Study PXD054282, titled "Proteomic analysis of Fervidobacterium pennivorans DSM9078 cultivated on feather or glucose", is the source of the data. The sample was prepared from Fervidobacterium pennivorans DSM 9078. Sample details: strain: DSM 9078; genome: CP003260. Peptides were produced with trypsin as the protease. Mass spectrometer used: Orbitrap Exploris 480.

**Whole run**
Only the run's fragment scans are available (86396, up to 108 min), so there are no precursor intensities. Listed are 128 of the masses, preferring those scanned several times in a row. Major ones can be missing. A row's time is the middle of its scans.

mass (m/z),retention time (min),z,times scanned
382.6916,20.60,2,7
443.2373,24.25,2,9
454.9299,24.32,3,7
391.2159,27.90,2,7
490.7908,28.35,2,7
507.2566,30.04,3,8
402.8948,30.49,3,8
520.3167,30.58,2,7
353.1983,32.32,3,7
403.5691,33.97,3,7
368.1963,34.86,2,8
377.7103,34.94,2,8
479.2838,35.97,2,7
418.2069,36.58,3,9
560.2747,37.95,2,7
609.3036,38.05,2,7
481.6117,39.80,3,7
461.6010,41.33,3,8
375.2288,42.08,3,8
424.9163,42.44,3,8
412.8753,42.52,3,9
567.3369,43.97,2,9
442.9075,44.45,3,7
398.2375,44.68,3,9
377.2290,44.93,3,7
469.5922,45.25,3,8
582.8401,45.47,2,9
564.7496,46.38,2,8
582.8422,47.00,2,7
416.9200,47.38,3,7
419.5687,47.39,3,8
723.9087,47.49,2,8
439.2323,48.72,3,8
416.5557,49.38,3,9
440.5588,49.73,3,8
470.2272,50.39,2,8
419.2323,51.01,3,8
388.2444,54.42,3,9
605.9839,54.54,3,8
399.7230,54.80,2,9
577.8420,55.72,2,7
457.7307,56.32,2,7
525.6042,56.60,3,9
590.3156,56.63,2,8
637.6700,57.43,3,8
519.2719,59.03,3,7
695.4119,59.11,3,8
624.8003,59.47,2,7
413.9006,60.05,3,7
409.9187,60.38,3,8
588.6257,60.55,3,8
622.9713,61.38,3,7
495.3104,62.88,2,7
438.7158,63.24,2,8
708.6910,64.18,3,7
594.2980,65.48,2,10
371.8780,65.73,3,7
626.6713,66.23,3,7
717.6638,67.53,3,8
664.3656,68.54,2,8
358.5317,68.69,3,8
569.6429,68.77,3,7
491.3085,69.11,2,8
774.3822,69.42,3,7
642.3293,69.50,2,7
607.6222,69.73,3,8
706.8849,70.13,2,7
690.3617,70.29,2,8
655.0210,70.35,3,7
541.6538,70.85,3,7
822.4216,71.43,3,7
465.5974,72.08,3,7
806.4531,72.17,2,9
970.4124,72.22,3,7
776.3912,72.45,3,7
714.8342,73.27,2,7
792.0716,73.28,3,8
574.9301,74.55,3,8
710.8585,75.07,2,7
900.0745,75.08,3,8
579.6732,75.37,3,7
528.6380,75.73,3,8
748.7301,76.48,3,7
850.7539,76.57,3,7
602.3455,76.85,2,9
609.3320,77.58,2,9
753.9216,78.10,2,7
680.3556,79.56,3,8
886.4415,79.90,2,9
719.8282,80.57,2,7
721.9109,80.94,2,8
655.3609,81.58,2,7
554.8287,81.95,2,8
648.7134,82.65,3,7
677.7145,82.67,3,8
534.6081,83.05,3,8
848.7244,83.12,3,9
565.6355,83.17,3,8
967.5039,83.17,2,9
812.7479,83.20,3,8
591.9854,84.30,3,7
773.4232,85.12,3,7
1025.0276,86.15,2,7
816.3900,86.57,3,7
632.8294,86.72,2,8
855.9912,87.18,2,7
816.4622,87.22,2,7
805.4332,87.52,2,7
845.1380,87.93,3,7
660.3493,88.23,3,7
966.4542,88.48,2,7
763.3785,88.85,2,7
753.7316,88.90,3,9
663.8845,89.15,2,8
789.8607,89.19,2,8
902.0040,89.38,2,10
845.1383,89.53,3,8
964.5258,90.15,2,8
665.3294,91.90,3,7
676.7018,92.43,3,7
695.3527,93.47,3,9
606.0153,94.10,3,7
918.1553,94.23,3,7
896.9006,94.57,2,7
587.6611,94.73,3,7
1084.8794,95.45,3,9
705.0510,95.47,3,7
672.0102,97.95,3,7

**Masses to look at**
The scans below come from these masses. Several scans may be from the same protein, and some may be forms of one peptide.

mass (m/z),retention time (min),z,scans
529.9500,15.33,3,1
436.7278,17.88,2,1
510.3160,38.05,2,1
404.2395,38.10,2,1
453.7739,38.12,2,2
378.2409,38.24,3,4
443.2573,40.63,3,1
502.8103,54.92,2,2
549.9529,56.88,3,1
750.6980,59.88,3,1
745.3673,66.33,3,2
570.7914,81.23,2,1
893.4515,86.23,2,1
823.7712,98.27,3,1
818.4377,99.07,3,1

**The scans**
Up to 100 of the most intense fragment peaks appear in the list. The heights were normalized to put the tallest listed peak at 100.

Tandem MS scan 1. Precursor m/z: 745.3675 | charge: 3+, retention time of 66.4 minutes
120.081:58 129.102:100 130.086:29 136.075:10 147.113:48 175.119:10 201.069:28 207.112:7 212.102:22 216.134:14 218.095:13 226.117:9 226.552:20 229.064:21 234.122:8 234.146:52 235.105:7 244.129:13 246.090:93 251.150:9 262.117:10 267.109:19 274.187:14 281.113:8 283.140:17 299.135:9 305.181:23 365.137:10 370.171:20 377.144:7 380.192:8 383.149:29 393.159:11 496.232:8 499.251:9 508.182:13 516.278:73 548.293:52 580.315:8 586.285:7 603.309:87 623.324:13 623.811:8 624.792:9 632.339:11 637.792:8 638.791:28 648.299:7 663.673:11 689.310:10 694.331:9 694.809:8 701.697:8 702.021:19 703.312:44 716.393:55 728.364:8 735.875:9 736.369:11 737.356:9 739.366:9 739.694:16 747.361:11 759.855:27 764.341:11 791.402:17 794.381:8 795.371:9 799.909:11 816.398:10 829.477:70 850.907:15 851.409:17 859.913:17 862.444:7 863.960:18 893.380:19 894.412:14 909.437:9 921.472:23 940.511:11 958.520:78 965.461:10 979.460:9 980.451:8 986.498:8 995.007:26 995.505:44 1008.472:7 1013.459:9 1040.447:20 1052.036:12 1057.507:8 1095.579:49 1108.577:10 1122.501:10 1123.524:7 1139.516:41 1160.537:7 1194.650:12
Identified fragments: imm(F) at 120.081, y1-18 at 129.102, y1-17 at 130.086, y1 at 147.113, PN internal at 212.102, y2-18 at 216.134, a2 at 218.095, b2-17 at 229.064, NF-28 internal at 234.122, y2 at 234.146, DK internal at 244.129, b2 at 246.090, NF internal at 262.117, HE internal at 267.109, PNA internal at 283.140, SPN internal at 299.135, y3 at 305.181, SPNA internal at 370.171, NFD internal at 377.144, HEL internal at 380.192, b3 at 393.159, y5-17 at 499.251, b4 at 508.182, y5 at 516.278, y10(2+) at 548.293, y6-17 at 586.285, y6 at 603.309, b10(2+) at 638.791, y17(3+) at 663.673, b11(2+) at 703.312, y7 at 716.393, y13(2+) at 735.875, prec-18(3+) at 739.366, prec-17(3+) at 739.694, b12(2+) at 759.855, b6 at 764.341, y14-17(2+) at 791.402, y14(2+) at 799.909, b13(2+) at 816.398, y8 at 829.477, b14-18(2+) at 850.907, b14-18(2+) M+1 at 851.409, b14(2+) at 859.913, y15(2+) at 863.960, b7 at 893.380, y16(2+) at 921.472, y9-18 at 940.511, y9 at 958.520, b16(2+) at 965.461, y17-17(2+) at 986.498, y17(2+) at 995.007, y17(2+) M+1 at 995.505, b8 at 1040.447, y18(2+) at 1052.036, y10 at 1095.579, b9-17 at 1122.501, b9 at 1139.516, y11 at 1194.650
Candidate sequences:
- MNFDKQEFVHELISPNASK (confidence 99%)

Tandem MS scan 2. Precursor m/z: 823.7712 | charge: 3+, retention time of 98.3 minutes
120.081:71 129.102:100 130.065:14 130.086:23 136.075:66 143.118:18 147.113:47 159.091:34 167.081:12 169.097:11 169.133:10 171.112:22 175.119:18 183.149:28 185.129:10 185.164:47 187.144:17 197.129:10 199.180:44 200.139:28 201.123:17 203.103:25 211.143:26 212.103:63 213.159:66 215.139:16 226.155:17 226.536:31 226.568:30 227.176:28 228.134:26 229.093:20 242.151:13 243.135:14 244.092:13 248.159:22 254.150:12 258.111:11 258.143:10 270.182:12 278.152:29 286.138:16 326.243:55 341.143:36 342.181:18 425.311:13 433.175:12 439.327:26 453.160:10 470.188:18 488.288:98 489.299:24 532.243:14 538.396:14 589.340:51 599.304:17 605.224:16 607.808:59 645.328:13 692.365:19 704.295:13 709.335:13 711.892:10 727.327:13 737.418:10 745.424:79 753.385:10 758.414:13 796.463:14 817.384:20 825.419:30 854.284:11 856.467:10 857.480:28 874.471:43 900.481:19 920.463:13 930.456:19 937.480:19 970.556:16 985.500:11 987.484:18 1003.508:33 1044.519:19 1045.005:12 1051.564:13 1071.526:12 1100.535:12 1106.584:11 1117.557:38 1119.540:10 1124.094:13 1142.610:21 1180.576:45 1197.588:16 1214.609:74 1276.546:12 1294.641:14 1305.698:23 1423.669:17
Identified fragments: y1-18 at 129.102, y1-17 at 130.086, y1 at 147.113, a2 at 185.164, b2 at 213.159, GIG internal at 228.134, GVT internal at 258.143, y2 at 278.152, DGI internal at 286.138, b3 at 326.243, PNE internal at 341.143, VLLV internal at 425.311, M[Oxidation]DGI internal at 433.175, b4 at 439.327, PNEE internal at 470.188, y4 at 488.288, b5 at 538.396, y5 at 589.340, y11(2+) at 607.808, y7 at 745.424, b8 at 857.480, y8 at 874.471, b9 at 970.556, y9-18 at 985.500, y9 at 1003.508, y10-17 at 1100.535, y10 at 1117.557, b11 at 1142.610, y11-17 at 1197.588, y11 at 1214.609
Candidate sequences:
- IVLLVM[Oxidation]DGIGDLPNEEGVTPLMK (confidence 99%)

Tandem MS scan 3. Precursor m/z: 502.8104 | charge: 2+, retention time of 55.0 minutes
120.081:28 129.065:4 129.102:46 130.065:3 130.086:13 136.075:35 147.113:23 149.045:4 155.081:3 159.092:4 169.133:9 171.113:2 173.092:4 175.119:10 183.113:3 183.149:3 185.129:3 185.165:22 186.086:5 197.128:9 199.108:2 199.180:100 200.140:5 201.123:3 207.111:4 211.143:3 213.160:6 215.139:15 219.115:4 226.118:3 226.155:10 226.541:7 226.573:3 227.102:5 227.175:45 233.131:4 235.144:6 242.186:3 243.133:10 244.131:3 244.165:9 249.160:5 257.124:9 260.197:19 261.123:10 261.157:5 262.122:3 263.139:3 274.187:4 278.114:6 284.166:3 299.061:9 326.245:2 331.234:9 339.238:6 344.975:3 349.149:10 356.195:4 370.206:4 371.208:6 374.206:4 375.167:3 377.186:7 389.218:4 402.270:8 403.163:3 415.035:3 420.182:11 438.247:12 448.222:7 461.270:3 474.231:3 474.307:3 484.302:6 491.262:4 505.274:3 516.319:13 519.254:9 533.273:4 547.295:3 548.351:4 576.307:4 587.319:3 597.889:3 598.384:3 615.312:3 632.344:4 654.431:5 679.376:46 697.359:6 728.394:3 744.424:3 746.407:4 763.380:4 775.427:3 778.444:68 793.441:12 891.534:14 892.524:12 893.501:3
Identified fragments: y1-18 at 129.102, y1-17 at 130.086, imm(Y) at 136.075, y1 at 147.113, AL internal at 185.129, LV-28 internal at 185.165, NA internal at 186.086, a2 at 199.180, LV internal at 213.160, b2 at 227.175, VY-28 internal at 235.144, y2-18 at 242.186, NAA internal at 257.124, y2 at 260.197, VY internal at 263.139, YN internal at 278.114, b3 at 326.245, y3 at 331.234, YNA internal at 349.149, NAAL internal at 370.206, y4 at 402.270, VYNA internal at 448.222, y5 at 516.319, y6 at 679.376, b7-17 at 728.394, y7 at 778.444, y8 at 891.534
Candidate sequences:
- LLVYNAALK (confidence 50%)
- LLVYNAAIK (confidence 50%)
The I/L forms fit the peaks equally well.

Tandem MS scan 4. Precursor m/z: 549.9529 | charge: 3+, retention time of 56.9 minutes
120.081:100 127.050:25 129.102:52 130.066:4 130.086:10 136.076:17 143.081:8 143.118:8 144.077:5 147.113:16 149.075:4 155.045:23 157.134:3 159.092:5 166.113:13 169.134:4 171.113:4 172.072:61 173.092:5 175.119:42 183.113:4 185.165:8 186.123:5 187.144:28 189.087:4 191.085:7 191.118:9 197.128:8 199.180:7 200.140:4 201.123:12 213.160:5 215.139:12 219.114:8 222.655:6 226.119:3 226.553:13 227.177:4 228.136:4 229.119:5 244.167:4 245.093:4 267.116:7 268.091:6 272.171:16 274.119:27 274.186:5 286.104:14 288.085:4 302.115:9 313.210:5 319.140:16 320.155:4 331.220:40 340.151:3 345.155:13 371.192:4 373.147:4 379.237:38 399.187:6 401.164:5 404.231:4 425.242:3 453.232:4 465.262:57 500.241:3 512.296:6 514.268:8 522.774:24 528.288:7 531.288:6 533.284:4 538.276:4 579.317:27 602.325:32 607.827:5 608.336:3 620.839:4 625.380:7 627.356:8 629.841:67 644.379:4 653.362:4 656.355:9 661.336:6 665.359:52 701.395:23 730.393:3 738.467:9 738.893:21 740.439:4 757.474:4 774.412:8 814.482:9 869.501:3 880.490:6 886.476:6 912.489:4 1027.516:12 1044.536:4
Identified fragments: imm(F) at 120.081, a2 at 144.077, b2-17 at 155.045, y2(2+) at 166.113, b2 at 172.072, AT internal at 173.092, y1 at 175.119, IV-28 internal at 185.165, TI-28 internal at 187.144, FA-28 internal at 191.118, TI-18 internal at 197.128, ID-28 internal at 201.123, IV internal at 213.160, TI internal at 215.139, FA internal at 219.114, ID internal at 229.119, DGD internal at 288.085, b3-17 at 302.115, y2-18 at 313.210, b3 at 319.140, y2 at 331.220, b4-17 at 373.147, y6(2+) at 379.237, IDGD internal at 401.164, y8(2+) at 465.262, y9(2+) at 522.774, y4-17 at 528.288, y10(2+) at 579.317, y11-18(2+) at 620.839, y5-17 at 627.356, y11(2+) at 629.841, y5 at 644.379, y12-18(2+) at 656.355, y12(2+) at 665.359, y13(2+) at 738.893, y6-17 at 740.439, y6 at 757.474, y8-17 at 912.489, y9-17 at 1027.516, y9 at 1044.536
Candidate sequences:
- GNFATIDGDIVVDRR (confidence 99%)

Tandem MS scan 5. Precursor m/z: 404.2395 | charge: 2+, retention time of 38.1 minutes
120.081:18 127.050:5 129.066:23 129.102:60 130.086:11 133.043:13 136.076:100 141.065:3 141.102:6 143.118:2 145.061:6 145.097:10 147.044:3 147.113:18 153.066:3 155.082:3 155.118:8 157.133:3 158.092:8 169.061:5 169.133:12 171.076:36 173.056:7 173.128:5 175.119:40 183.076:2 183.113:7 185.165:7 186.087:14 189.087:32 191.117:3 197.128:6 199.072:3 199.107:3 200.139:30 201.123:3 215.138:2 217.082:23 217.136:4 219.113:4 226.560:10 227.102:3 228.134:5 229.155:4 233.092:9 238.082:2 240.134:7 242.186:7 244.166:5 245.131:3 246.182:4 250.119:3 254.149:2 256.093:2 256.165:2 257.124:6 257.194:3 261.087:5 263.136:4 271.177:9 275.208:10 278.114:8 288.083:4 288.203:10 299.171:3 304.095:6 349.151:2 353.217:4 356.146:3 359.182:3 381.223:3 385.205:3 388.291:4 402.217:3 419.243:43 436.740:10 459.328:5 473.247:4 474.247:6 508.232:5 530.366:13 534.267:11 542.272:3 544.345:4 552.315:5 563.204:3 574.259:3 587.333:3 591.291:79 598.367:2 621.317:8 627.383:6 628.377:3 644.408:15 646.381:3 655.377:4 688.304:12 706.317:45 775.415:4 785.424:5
Identified fragments: y1-18 at 129.102, y1-17 at 130.086, imm(Y) at 136.076, y1 at 147.113, a2 at 250.119, b2-17 at 261.087, y2 at 275.208, b2 at 278.114, b3 at 349.151, y3 at 388.291, y4 at 459.328, y5 at 530.366, y6-17 at 627.383, y6 at 644.408
Candidate sequences:
- YNAALKK (confidence 45%)
- YNAAIKK (confidence 45%)
The I/L forms fit the peaks equally well.

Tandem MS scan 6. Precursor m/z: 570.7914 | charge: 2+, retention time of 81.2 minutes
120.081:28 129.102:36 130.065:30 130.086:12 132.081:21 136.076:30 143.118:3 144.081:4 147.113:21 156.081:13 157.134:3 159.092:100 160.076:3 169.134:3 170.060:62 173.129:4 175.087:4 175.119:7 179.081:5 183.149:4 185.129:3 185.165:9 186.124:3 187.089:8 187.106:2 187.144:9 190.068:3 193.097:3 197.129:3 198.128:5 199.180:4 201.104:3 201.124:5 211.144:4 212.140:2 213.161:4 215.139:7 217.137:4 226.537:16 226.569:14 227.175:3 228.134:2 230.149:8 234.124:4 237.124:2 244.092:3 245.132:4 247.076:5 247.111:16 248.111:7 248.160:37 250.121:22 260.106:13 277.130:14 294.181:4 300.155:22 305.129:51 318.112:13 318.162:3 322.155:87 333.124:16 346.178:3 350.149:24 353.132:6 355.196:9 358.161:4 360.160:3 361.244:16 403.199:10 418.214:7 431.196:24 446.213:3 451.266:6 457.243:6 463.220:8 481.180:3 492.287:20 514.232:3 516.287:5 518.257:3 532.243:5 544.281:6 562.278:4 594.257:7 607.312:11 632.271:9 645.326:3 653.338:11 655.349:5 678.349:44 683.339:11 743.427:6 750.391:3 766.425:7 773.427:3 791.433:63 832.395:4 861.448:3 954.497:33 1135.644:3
Identified fragments: y1-18 at 129.102, y1-17 at 130.086, imm(Y) at 136.076, y1 at 147.113, IA-28 internal at 157.134, imm(W) at 159.092, IA internal at 185.129, IT-28 internal at 187.144, IT-18 internal at 197.129, IT internal at 215.139, MI-28 internal at 217.137, y2-18 at 230.149, MI internal at 245.132, DM internal at 247.076, y2 at 248.160, IAD internal at 300.155, ADM internal at 318.112, a2 at 322.155, MIT internal at 346.178, b2 at 350.149, DMI internal at 360.160, y3 at 361.244, IADM internal at 431.196, YIAD internal at 463.220, y4 at 492.287, prec-17(2+) at 562.278, y5 at 607.312, y6 at 678.349, y7-18 at 773.427, y7 at 791.433, y8 at 954.497
Candidate sequences:
- WYIADMITK (confidence 99%)

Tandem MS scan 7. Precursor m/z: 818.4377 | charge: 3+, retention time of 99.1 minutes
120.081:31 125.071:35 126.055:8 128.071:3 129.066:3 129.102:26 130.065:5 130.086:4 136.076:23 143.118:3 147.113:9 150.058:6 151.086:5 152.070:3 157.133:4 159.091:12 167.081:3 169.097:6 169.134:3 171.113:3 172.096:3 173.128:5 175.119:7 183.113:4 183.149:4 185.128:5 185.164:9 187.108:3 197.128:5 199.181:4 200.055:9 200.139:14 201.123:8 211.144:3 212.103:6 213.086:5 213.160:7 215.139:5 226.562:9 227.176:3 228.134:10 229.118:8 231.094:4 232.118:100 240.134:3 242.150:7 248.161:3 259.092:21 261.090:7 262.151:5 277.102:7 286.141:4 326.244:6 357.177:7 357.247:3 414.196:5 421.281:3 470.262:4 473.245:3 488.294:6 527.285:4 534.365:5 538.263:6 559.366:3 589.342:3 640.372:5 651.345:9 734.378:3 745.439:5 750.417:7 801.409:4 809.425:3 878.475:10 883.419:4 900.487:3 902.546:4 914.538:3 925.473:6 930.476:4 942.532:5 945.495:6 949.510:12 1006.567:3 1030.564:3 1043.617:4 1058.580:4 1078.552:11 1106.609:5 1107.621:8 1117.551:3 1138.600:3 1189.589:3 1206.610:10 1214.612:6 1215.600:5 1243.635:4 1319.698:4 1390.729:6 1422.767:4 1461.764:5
Relative to scan 2, this peptide measures about 16.00 Da lighter. Shared peaks include scan 2's b2, b3, y1, y4, y5, y7, y10 and y11.
Identified fragments: y1-18 at 129.102, y1-17 at 130.086, y1 at 147.113, a2 at 185.164, b2 at 213.160, b3 at 326.244, y4 at 488.294, y5 at 589.342, y7 at 745.439, y10 at 1117.551, y11 at 1214.612
Candidate sequences:
- IVLLVMDGIGDLPNEEGVTPLMK (confidence 90%)

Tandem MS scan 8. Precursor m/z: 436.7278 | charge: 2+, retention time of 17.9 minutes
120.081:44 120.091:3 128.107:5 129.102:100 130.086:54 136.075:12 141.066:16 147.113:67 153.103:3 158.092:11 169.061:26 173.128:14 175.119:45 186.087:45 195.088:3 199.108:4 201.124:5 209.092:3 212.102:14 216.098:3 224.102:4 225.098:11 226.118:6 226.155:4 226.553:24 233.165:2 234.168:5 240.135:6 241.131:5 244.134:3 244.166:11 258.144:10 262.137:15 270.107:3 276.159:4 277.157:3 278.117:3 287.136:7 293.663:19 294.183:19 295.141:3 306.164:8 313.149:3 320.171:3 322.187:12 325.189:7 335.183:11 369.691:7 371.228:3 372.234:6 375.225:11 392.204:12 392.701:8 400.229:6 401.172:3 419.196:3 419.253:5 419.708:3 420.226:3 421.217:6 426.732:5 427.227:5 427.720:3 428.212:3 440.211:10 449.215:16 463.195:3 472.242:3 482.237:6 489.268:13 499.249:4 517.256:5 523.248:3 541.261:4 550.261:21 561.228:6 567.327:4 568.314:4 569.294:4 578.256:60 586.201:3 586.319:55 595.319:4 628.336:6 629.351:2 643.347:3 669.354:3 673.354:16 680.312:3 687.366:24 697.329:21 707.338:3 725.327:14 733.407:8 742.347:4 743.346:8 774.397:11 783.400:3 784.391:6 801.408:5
Identified fragments: y1-18 at 129.102, y1-17 at 130.086, y1 at 147.113, a2 at 158.092, b2-17 at 169.061, b2 at 186.087, y2 at 262.137, b3-17 at 270.107, b3 at 287.136, y5(2+) at 293.663, NTP-18 internal at 295.141, NTP internal at 313.149, PNL internal at 325.189, y6-18(2+) at 335.183, y3 at 375.225, y7-18(2+) at 392.204, prec-18(2+) at 427.720, prec-17(2+) at 428.212, PNLD internal at 440.211, y4-17 at 472.242, y4 at 489.268, y5-18 at 568.314, y5-17 at 569.294, y5 at 586.319, y6-18 at 669.354, y6 at 687.366, y7-18 at 783.400, y7-17 at 784.391, y7 at 801.408
Candidate sequences:
- ANTPNLDK (confidence 99%)

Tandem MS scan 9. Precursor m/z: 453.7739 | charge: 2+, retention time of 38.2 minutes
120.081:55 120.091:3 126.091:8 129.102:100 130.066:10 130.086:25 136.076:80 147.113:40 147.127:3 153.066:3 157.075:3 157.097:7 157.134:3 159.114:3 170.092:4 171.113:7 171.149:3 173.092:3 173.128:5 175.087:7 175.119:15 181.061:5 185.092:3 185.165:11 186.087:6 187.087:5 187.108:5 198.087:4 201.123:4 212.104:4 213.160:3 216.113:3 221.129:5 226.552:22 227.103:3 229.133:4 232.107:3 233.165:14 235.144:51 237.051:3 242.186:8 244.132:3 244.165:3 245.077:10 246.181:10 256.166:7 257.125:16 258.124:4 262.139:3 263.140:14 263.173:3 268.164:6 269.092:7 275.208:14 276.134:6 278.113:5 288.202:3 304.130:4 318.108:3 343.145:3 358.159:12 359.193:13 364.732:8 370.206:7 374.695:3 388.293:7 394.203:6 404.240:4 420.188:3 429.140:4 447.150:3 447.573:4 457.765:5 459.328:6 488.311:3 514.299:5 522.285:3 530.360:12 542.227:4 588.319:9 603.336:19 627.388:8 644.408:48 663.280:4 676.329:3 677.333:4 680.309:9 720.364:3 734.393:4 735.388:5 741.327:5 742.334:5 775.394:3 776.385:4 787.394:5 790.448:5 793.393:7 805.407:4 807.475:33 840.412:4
Identified fragments: y1-18 at 129.102, y1-17 at 130.086, imm(Y) at 136.076, y1 at 147.113, a2 at 235.144, AAL internal at 256.166, NAA internal at 257.125, b2 at 263.140, y2 at 275.208, NAAL internal at 370.206, y3 at 388.293, y7(2+) at 404.240, YNAA internal at 420.188, y4 at 459.328, y5 at 530.360, y6-17 at 627.388, y6 at 644.408, y7-17 at 790.448, y7 at 807.475
Candidate sequences:
- VYNAALKK (confidence 50%)
- VYNAAIKK (confidence 50%)
The I/L forms fit the peaks equally well.

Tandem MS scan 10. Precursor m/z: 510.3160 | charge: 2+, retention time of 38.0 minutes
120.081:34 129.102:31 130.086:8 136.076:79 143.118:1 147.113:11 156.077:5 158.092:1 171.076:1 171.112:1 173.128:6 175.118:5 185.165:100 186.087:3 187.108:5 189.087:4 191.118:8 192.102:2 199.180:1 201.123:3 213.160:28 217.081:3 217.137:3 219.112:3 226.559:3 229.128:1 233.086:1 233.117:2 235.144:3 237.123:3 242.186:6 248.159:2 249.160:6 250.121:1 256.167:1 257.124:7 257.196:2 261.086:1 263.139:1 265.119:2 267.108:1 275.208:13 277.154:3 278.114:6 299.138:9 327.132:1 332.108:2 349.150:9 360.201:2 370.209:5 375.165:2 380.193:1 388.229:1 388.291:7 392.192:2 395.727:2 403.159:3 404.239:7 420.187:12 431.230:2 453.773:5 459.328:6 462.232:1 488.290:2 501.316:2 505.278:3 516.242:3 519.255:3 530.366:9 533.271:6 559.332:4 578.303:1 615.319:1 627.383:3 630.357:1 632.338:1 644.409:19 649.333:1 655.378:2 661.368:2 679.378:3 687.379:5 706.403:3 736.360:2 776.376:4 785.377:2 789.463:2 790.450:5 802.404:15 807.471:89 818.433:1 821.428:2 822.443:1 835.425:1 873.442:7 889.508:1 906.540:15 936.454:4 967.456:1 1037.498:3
Identified fragments: y1-18 at 129.102, y1-17 at 130.086, imm(Y) at 136.076, y1 at 147.113, NA-28 internal at 158.092, a2 at 185.165, NA internal at 186.087, b2 at 213.160, VY-28 internal at 235.144, LK internal at 242.186, AAL internal at 256.167, NAA internal at 257.124, y2-18 at 257.196, VY internal at 263.139, y2 at 275.208, YN internal at 278.114, YNA internal at 349.150, NAAL internal at 370.209, y3 at 388.291, y7-17(2+) at 395.727, y7(2+) at 404.239, YNAA internal at 420.187, y8(2+) at 453.773, y4 at 459.328, y5 at 530.366, b6-17 at 615.319, y6-17 at 627.383, b6 at 632.338, y6 at 644.409, y7-17 at 790.450, y7 at 807.471, y8-17 at 889.508, y8 at 906.540
Candidate sequences:
- LVYNAALKK (confidence 50%)
- LVYNAAIKK (confidence 50%)
The I/L forms fit the peaks equally well.

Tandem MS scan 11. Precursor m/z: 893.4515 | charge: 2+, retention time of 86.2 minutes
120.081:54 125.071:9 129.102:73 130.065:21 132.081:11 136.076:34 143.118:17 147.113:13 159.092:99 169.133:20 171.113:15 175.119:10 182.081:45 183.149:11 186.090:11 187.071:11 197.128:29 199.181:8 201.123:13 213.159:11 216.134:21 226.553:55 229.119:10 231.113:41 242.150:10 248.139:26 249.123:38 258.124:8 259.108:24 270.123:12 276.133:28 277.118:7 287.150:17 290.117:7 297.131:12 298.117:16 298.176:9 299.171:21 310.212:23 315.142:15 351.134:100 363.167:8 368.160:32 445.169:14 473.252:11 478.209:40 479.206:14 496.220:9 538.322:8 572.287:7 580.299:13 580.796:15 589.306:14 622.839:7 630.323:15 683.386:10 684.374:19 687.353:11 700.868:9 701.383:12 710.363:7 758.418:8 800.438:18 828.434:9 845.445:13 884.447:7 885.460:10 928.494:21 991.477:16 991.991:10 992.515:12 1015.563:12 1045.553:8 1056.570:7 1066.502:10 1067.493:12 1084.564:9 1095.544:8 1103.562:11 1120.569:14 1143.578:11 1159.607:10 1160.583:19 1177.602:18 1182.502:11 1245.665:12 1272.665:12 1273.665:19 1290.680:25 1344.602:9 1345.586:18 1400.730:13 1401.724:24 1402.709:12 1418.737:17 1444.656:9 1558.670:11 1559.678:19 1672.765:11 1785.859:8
Identified fragments: imm(F) at 120.081, imm(Y) at 136.076, imm(W) at 159.092, y1 at 182.081, a2 at 248.139, b2-18 at 258.124, b2-17 at 259.108, b2 at 276.133, QGI internal at 299.171, b3 at 363.167, y2 at 368.160, b4-18 at 473.252, y3-18 at 478.209, y3 at 496.220, b11-18(2+) at 580.299, b11-17(2+) at 580.796, b11(2+) at 589.306, PIGSFQ internal at 630.323, b6-18 at 683.386, b6-17 at 684.374, b13-18(2+) at 700.868, b7 at 758.418, b8-17 at 828.434, b8 at 845.445, prec-18(2+) at 884.447, b9 at 992.515, y9-18 at 1067.493, b10-17 at 1103.562, b10 at 1120.569, b11-17 at 1160.583, b11 at 1177.602, b12-18 at 1272.665, b12-17 at 1273.665, b12 at 1290.680, b13-18 at 1400.730, b13-17 at 1401.724, b13 at 1418.737
Candidate sequences:
- QFSKPIGSFQGIQWY (confidence 99%)

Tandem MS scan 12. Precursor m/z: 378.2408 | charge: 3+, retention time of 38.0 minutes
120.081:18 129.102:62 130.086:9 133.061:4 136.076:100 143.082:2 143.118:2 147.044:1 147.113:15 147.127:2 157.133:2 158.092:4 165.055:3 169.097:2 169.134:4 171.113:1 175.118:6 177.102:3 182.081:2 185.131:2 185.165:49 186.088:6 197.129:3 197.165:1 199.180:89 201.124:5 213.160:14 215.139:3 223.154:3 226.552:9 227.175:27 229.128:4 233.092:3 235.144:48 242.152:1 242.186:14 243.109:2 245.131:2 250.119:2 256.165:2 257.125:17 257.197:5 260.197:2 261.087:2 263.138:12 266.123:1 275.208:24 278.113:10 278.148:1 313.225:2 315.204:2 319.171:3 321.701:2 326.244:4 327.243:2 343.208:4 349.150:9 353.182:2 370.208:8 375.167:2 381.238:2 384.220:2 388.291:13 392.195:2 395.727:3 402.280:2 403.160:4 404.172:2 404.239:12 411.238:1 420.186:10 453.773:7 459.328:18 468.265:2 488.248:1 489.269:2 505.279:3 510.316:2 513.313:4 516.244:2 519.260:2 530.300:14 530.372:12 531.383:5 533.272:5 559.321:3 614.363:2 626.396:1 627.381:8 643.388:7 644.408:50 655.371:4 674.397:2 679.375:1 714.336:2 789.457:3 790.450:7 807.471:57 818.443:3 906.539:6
Identified fragments: y1-18 at 129.102, y1-17 at 130.086, imm(Y) at 136.076, AA internal at 143.082, y1 at 147.113, NA-28 internal at 158.092, LV-28 internal at 185.165, NA internal at 186.088, a2 at 199.180, LV internal at 213.160, b2 at 227.175, VY-28 internal at 235.144, LK internal at 242.186, YN-28 internal at 250.119, AAL internal at 256.165, NAA internal at 257.125, y2-18 at 257.197, VY internal at 263.138, y2 at 275.208, YN internal at 278.113, ALK internal at 313.225, b3 at 326.244, YNA internal at 349.150, NAAL internal at 370.208, y3 at 388.291, y7-17(2+) at 395.727, y7(2+) at 404.239, YNAA internal at 420.186, y8(2+) at 453.773, y4 at 459.328, y9(2+) at 510.316, y6-17 at 627.381, y6 at 644.408, y7-17 at 790.450, y7 at 807.471, y8 at 906.539
Candidate sequences:
- LLVYNAALKK (confidence 50%)
- LLVYNAAIKK (confidence 50%)
The I/L forms fit the peaks equally well.

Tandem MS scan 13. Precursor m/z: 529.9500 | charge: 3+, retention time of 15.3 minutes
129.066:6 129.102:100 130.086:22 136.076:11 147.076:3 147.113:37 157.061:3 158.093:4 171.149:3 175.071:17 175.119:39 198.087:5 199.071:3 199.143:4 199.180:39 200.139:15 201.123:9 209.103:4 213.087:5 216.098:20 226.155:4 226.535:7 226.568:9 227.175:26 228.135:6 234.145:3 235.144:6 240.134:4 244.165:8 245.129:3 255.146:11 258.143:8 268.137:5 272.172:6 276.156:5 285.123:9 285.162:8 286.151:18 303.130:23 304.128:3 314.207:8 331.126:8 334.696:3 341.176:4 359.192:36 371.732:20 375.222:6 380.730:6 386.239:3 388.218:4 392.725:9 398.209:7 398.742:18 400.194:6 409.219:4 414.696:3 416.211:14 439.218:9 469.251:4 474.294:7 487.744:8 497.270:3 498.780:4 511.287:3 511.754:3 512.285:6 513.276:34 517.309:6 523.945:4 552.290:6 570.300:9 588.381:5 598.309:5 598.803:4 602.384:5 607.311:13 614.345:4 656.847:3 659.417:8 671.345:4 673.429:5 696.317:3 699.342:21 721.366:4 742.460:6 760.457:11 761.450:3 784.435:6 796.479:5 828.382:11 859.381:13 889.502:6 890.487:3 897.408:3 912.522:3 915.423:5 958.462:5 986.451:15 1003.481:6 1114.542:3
Identified fragments: b2 at 129.066, y1-18 at 129.102, y1-17 at 130.086, y1 at 147.113, y2-18 at 258.143, b3-17 at 268.137, y2 at 276.156, b3 at 285.162, b7-18(2+) at 341.176, y7-18(2+) at 371.732, y3 at 375.222, y7(2+) at 380.730, SAKV internal at 386.239, b8(2+) at 414.696, ESAK internal at 416.211, b5 at 469.251, y4 at 474.294, prec-18(3+) at 523.945, b6-18 at 552.290, b6 at 570.300, b12-18(2+) at 598.309, b12-17(2+) at 598.803, y5 at 602.384, b12(2+) at 607.311, b13(2+) at 656.847, a7 at 671.345, y6 at 673.429, b7 at 699.342, b14(2+) at 721.366, y7 at 760.457, b8 at 828.382, y8 at 889.502, b9-18 at 897.408, b9 at 915.423, a10 at 958.462, b10 at 986.451, b11 at 1114.542
Candidate sequences:
- AGRPSTEESAKVVEK (confidence 99%)

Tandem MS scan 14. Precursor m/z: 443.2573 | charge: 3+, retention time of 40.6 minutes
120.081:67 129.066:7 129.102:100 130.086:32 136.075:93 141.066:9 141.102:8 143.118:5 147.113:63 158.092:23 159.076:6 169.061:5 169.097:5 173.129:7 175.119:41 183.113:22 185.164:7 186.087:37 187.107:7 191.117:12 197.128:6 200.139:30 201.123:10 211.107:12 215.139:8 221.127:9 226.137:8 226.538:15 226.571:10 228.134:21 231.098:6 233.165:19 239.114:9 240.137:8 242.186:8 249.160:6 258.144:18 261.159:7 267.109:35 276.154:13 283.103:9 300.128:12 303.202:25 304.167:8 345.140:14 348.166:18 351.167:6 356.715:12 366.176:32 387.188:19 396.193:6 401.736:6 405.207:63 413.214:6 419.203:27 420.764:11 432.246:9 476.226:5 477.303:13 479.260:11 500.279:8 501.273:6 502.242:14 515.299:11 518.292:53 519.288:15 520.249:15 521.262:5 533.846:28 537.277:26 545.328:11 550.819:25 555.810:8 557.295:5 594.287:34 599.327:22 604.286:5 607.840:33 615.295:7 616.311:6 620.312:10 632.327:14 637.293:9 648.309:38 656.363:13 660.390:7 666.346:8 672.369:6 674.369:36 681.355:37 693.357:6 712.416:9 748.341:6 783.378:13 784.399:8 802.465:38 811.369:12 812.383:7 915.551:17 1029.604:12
Identified fragments: y1-18 at 129.102, y1-17 at 130.086, y1 at 147.113, a2 at 200.139, b2-17 at 211.107, b2 at 228.134, NAN internal at 300.128, y3 at 303.202, y7(2+) at 401.736, b4 at 413.214, y4 at 432.246, y9(2+) at 515.299, y5 at 545.328, y10(2+) at 550.819, y11-17(2+) at 599.327, y11(2+) at 607.840, y6-18 at 656.363, y6 at 674.369, y7 at 802.465, y8 at 915.551
Candidate sequences:
- LNANIKEIEGVK (confidence 99%)

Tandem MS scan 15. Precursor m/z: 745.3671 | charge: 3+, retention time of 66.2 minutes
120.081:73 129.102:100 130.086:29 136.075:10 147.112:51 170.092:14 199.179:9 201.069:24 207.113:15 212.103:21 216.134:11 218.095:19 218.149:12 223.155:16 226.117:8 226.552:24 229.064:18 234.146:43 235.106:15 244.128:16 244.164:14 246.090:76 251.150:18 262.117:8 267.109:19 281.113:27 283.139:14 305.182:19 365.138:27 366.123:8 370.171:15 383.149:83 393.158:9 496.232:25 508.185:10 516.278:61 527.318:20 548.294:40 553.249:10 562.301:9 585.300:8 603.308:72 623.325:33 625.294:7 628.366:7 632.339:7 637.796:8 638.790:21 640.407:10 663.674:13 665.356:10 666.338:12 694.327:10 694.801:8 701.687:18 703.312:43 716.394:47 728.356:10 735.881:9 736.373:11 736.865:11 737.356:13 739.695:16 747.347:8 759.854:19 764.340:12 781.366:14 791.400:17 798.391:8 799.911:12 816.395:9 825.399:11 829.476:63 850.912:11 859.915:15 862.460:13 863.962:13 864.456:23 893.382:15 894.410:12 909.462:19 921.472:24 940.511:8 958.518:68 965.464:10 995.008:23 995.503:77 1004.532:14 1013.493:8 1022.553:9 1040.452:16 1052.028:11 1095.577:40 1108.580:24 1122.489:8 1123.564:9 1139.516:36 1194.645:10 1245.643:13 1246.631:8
Same precursor as scan 1 and at about the same time. Recurring here: scan 1's y11, y13(2+), y14(2+), y15(2+), y16(2+), y17(2+), y17(3+) and y18(2+).
Identified fragments: imm(F) at 120.081, y1-18 at 129.102, y1-17 at 130.086, y1 at 147.112, PN internal at 212.103, y2-18 at 216.134, a2 at 218.095, b2-17 at 229.064, y2 at 234.146, DK internal at 244.128, b2 at 246.090, NF internal at 262.117, HE internal at 267.109, PNA internal at 283.139, y3 at 305.182, SPNA internal at 370.171, b3 at 393.158, b4 at 508.185, y5 at 516.278, y10(2+) at 548.294, y6-18 at 585.300, y6 at 603.308, b10(2+) at 638.790, y17(3+) at 663.674, b11-17(2+) at 694.801, y18(3+) at 701.687, b11(2+) at 703.312, y7 at 716.394, y13(2+) at 735.881, prec-17(3+) at 739.695, b12(2+) at 759.854, b6 at 764.340, y14-17(2+) at 791.400, y14(2+) at 799.911, b13(2+) at 816.395, y8 at 829.476, b14-18(2+) at 850.912, b14(2+) at 859.915, y15(2+) at 863.962, y15(2+) M+1 at 864.456, b7 at 893.382, y16(2+) at 921.472, y9-18 at 940.511, y9 at 958.518, b16(2+) at 965.464, y17(2+) at 995.008, b8 at 1040.452, y18(2+) at 1052.028, y10 at 1095.577, b9-17 at 1122.489, b9 at 1139.516, y11 at 1194.645
Candidate sequences:
- MNFDKQEFVHELISPNASK (confidence 99%)

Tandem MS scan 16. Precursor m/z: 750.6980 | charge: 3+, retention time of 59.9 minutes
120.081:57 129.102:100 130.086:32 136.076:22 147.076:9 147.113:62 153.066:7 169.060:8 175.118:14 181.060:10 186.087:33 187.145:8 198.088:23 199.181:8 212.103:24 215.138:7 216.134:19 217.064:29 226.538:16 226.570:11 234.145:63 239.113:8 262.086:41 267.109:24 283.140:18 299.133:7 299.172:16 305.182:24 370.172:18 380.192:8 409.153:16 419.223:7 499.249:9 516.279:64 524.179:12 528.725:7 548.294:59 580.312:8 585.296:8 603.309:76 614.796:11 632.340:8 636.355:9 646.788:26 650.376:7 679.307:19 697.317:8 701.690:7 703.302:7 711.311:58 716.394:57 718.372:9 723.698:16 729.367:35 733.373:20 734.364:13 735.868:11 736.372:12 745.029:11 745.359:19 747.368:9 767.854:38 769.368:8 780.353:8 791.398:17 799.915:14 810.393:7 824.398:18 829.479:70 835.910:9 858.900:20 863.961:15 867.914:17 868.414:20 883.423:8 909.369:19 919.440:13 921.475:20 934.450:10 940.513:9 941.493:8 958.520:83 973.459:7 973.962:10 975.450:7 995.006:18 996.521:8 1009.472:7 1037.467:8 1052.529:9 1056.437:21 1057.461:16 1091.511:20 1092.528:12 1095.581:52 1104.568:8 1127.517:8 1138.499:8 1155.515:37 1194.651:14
Compared with scan 1, the neutral mass is about 15.99 Da heavier. Recurring here: scan 1's y9, y10, y10(2+), y11, y14(2+), y15(2+), y16(2+) and y17(2+). Moved by the same mass: that scan's b2 to 262.086, b3 to 409.153, b4 to 524.179, b7 to 909.369, b8 to 1056.437.
Identified fragments: imm(F) at 120.081, y1-18 at 129.102, y1-17 at 130.086, y1 at 147.113, NA internal at 186.087, b2-64 at 198.088, PN internal at 212.103, y2-18 at 216.134, y2 at 234.145, HE-28 internal at 239.113, b2 at 262.086, HE internal at 267.109, PNA internal at 283.140, SPN internal at 299.133, y3 at 305.182, SPNA internal at 370.172, HEL internal at 380.192, b3 at 409.153, y4 at 419.223, y5-17 at 499.249, y5 at 516.279, b4 at 524.179, b8(2+) at 528.725, y10(2+) at 548.294, y6-18 at 585.296, y6 at 603.309, b10(2+) at 646.788, y18(3+) at 701.690, b11(2+) at 711.311, y7 at 716.394, prec-64(3+) at 729.367, prec-17(3+) at 745.029, prec-17(3+) M+1 at 745.359, b12(2+) at 767.854, y14-17(2+) at 791.398, y14(2+) at 799.915, b13(2+) at 824.398, y8 at 829.479, b14-18(2+) at 858.900, y15(2+) at 863.961, b14(2+) at 867.914, b14(2+) M+1 at 868.414, b7 at 909.369, y16(2+) at 921.475, y9-18 at 940.513, y9-17 at 941.493, y9 at 958.520, b16(2+) at 973.459, b16(2+) M+1 at 973.962, y17(2+) at 995.006, b8 at 1056.437, b9-64 at 1091.511, y10 at 1095.581, a9 at 1127.517, b9 at 1155.515, y11 at 1194.651
Candidate sequences:
- M[Oxidation]NFDKQEFVHELISPNASK (confidence 99%)

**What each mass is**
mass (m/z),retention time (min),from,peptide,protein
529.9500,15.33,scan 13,AGRPSTEESAKVVEK,apgM
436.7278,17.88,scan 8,ANTPNLDK,apgM
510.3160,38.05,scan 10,LVYNAALKK (I or L uncertain),Acyl-CoA dehydrogenase (H9UCL6)
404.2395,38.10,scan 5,YNAALKK (I or L uncertain),Acyl-CoA dehydrogenase (H9UCL6)
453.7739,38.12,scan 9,VYNAALKK (I or L uncertain),Acyl-CoA dehydrogenase (H9UCL6)
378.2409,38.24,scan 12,LLVYNAALKK (I or L uncertain),Acyl-CoA dehydrogenase (H9UCL6)
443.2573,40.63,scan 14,LNANIKEIEGVK,apgM
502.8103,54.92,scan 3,LLVYNAALK (I or L uncertain),Acyl-CoA dehydrogenase (H9UCL6)
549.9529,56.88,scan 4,GNFATIDGDIVVDRR,apgM
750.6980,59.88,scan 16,M[Oxidation]NFDKQEFVHELISPNASK,apgM
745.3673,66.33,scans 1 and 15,MNFDKQEFVHELISPNASK,apgM
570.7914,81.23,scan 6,WYIADMITK,Acyl-CoA dehydrogenase (H9UCL6)
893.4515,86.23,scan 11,QFSKPIGSFQGIQWY,Acyl-CoA dehydrogenase (H9UCL6)
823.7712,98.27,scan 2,IVLLVM[Oxidation]DGIGDLPNEEGVTPLMK,apgM
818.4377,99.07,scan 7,IVLLVMDGIGDLPNEEGVTPLMK,apgM

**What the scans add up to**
- Scans 1, 2, 4, 7, 8, 13, 14, 15 and 16: 6 peptides of Probable 2,3-bisphosphoglycerate-independent phosphoglycerate mutase (apgM, H9UC07). These scans cover residues 1-50 and 111-152 of its 403 residues.
- Scans 3, 5, 6, 9, 10, 11 and 12: 7 peptides of Acyl-CoA dehydrogenase (Ferpe_1160, H9UCL6). These scans cover residues 270-291 and 297-306 of its 379 residues.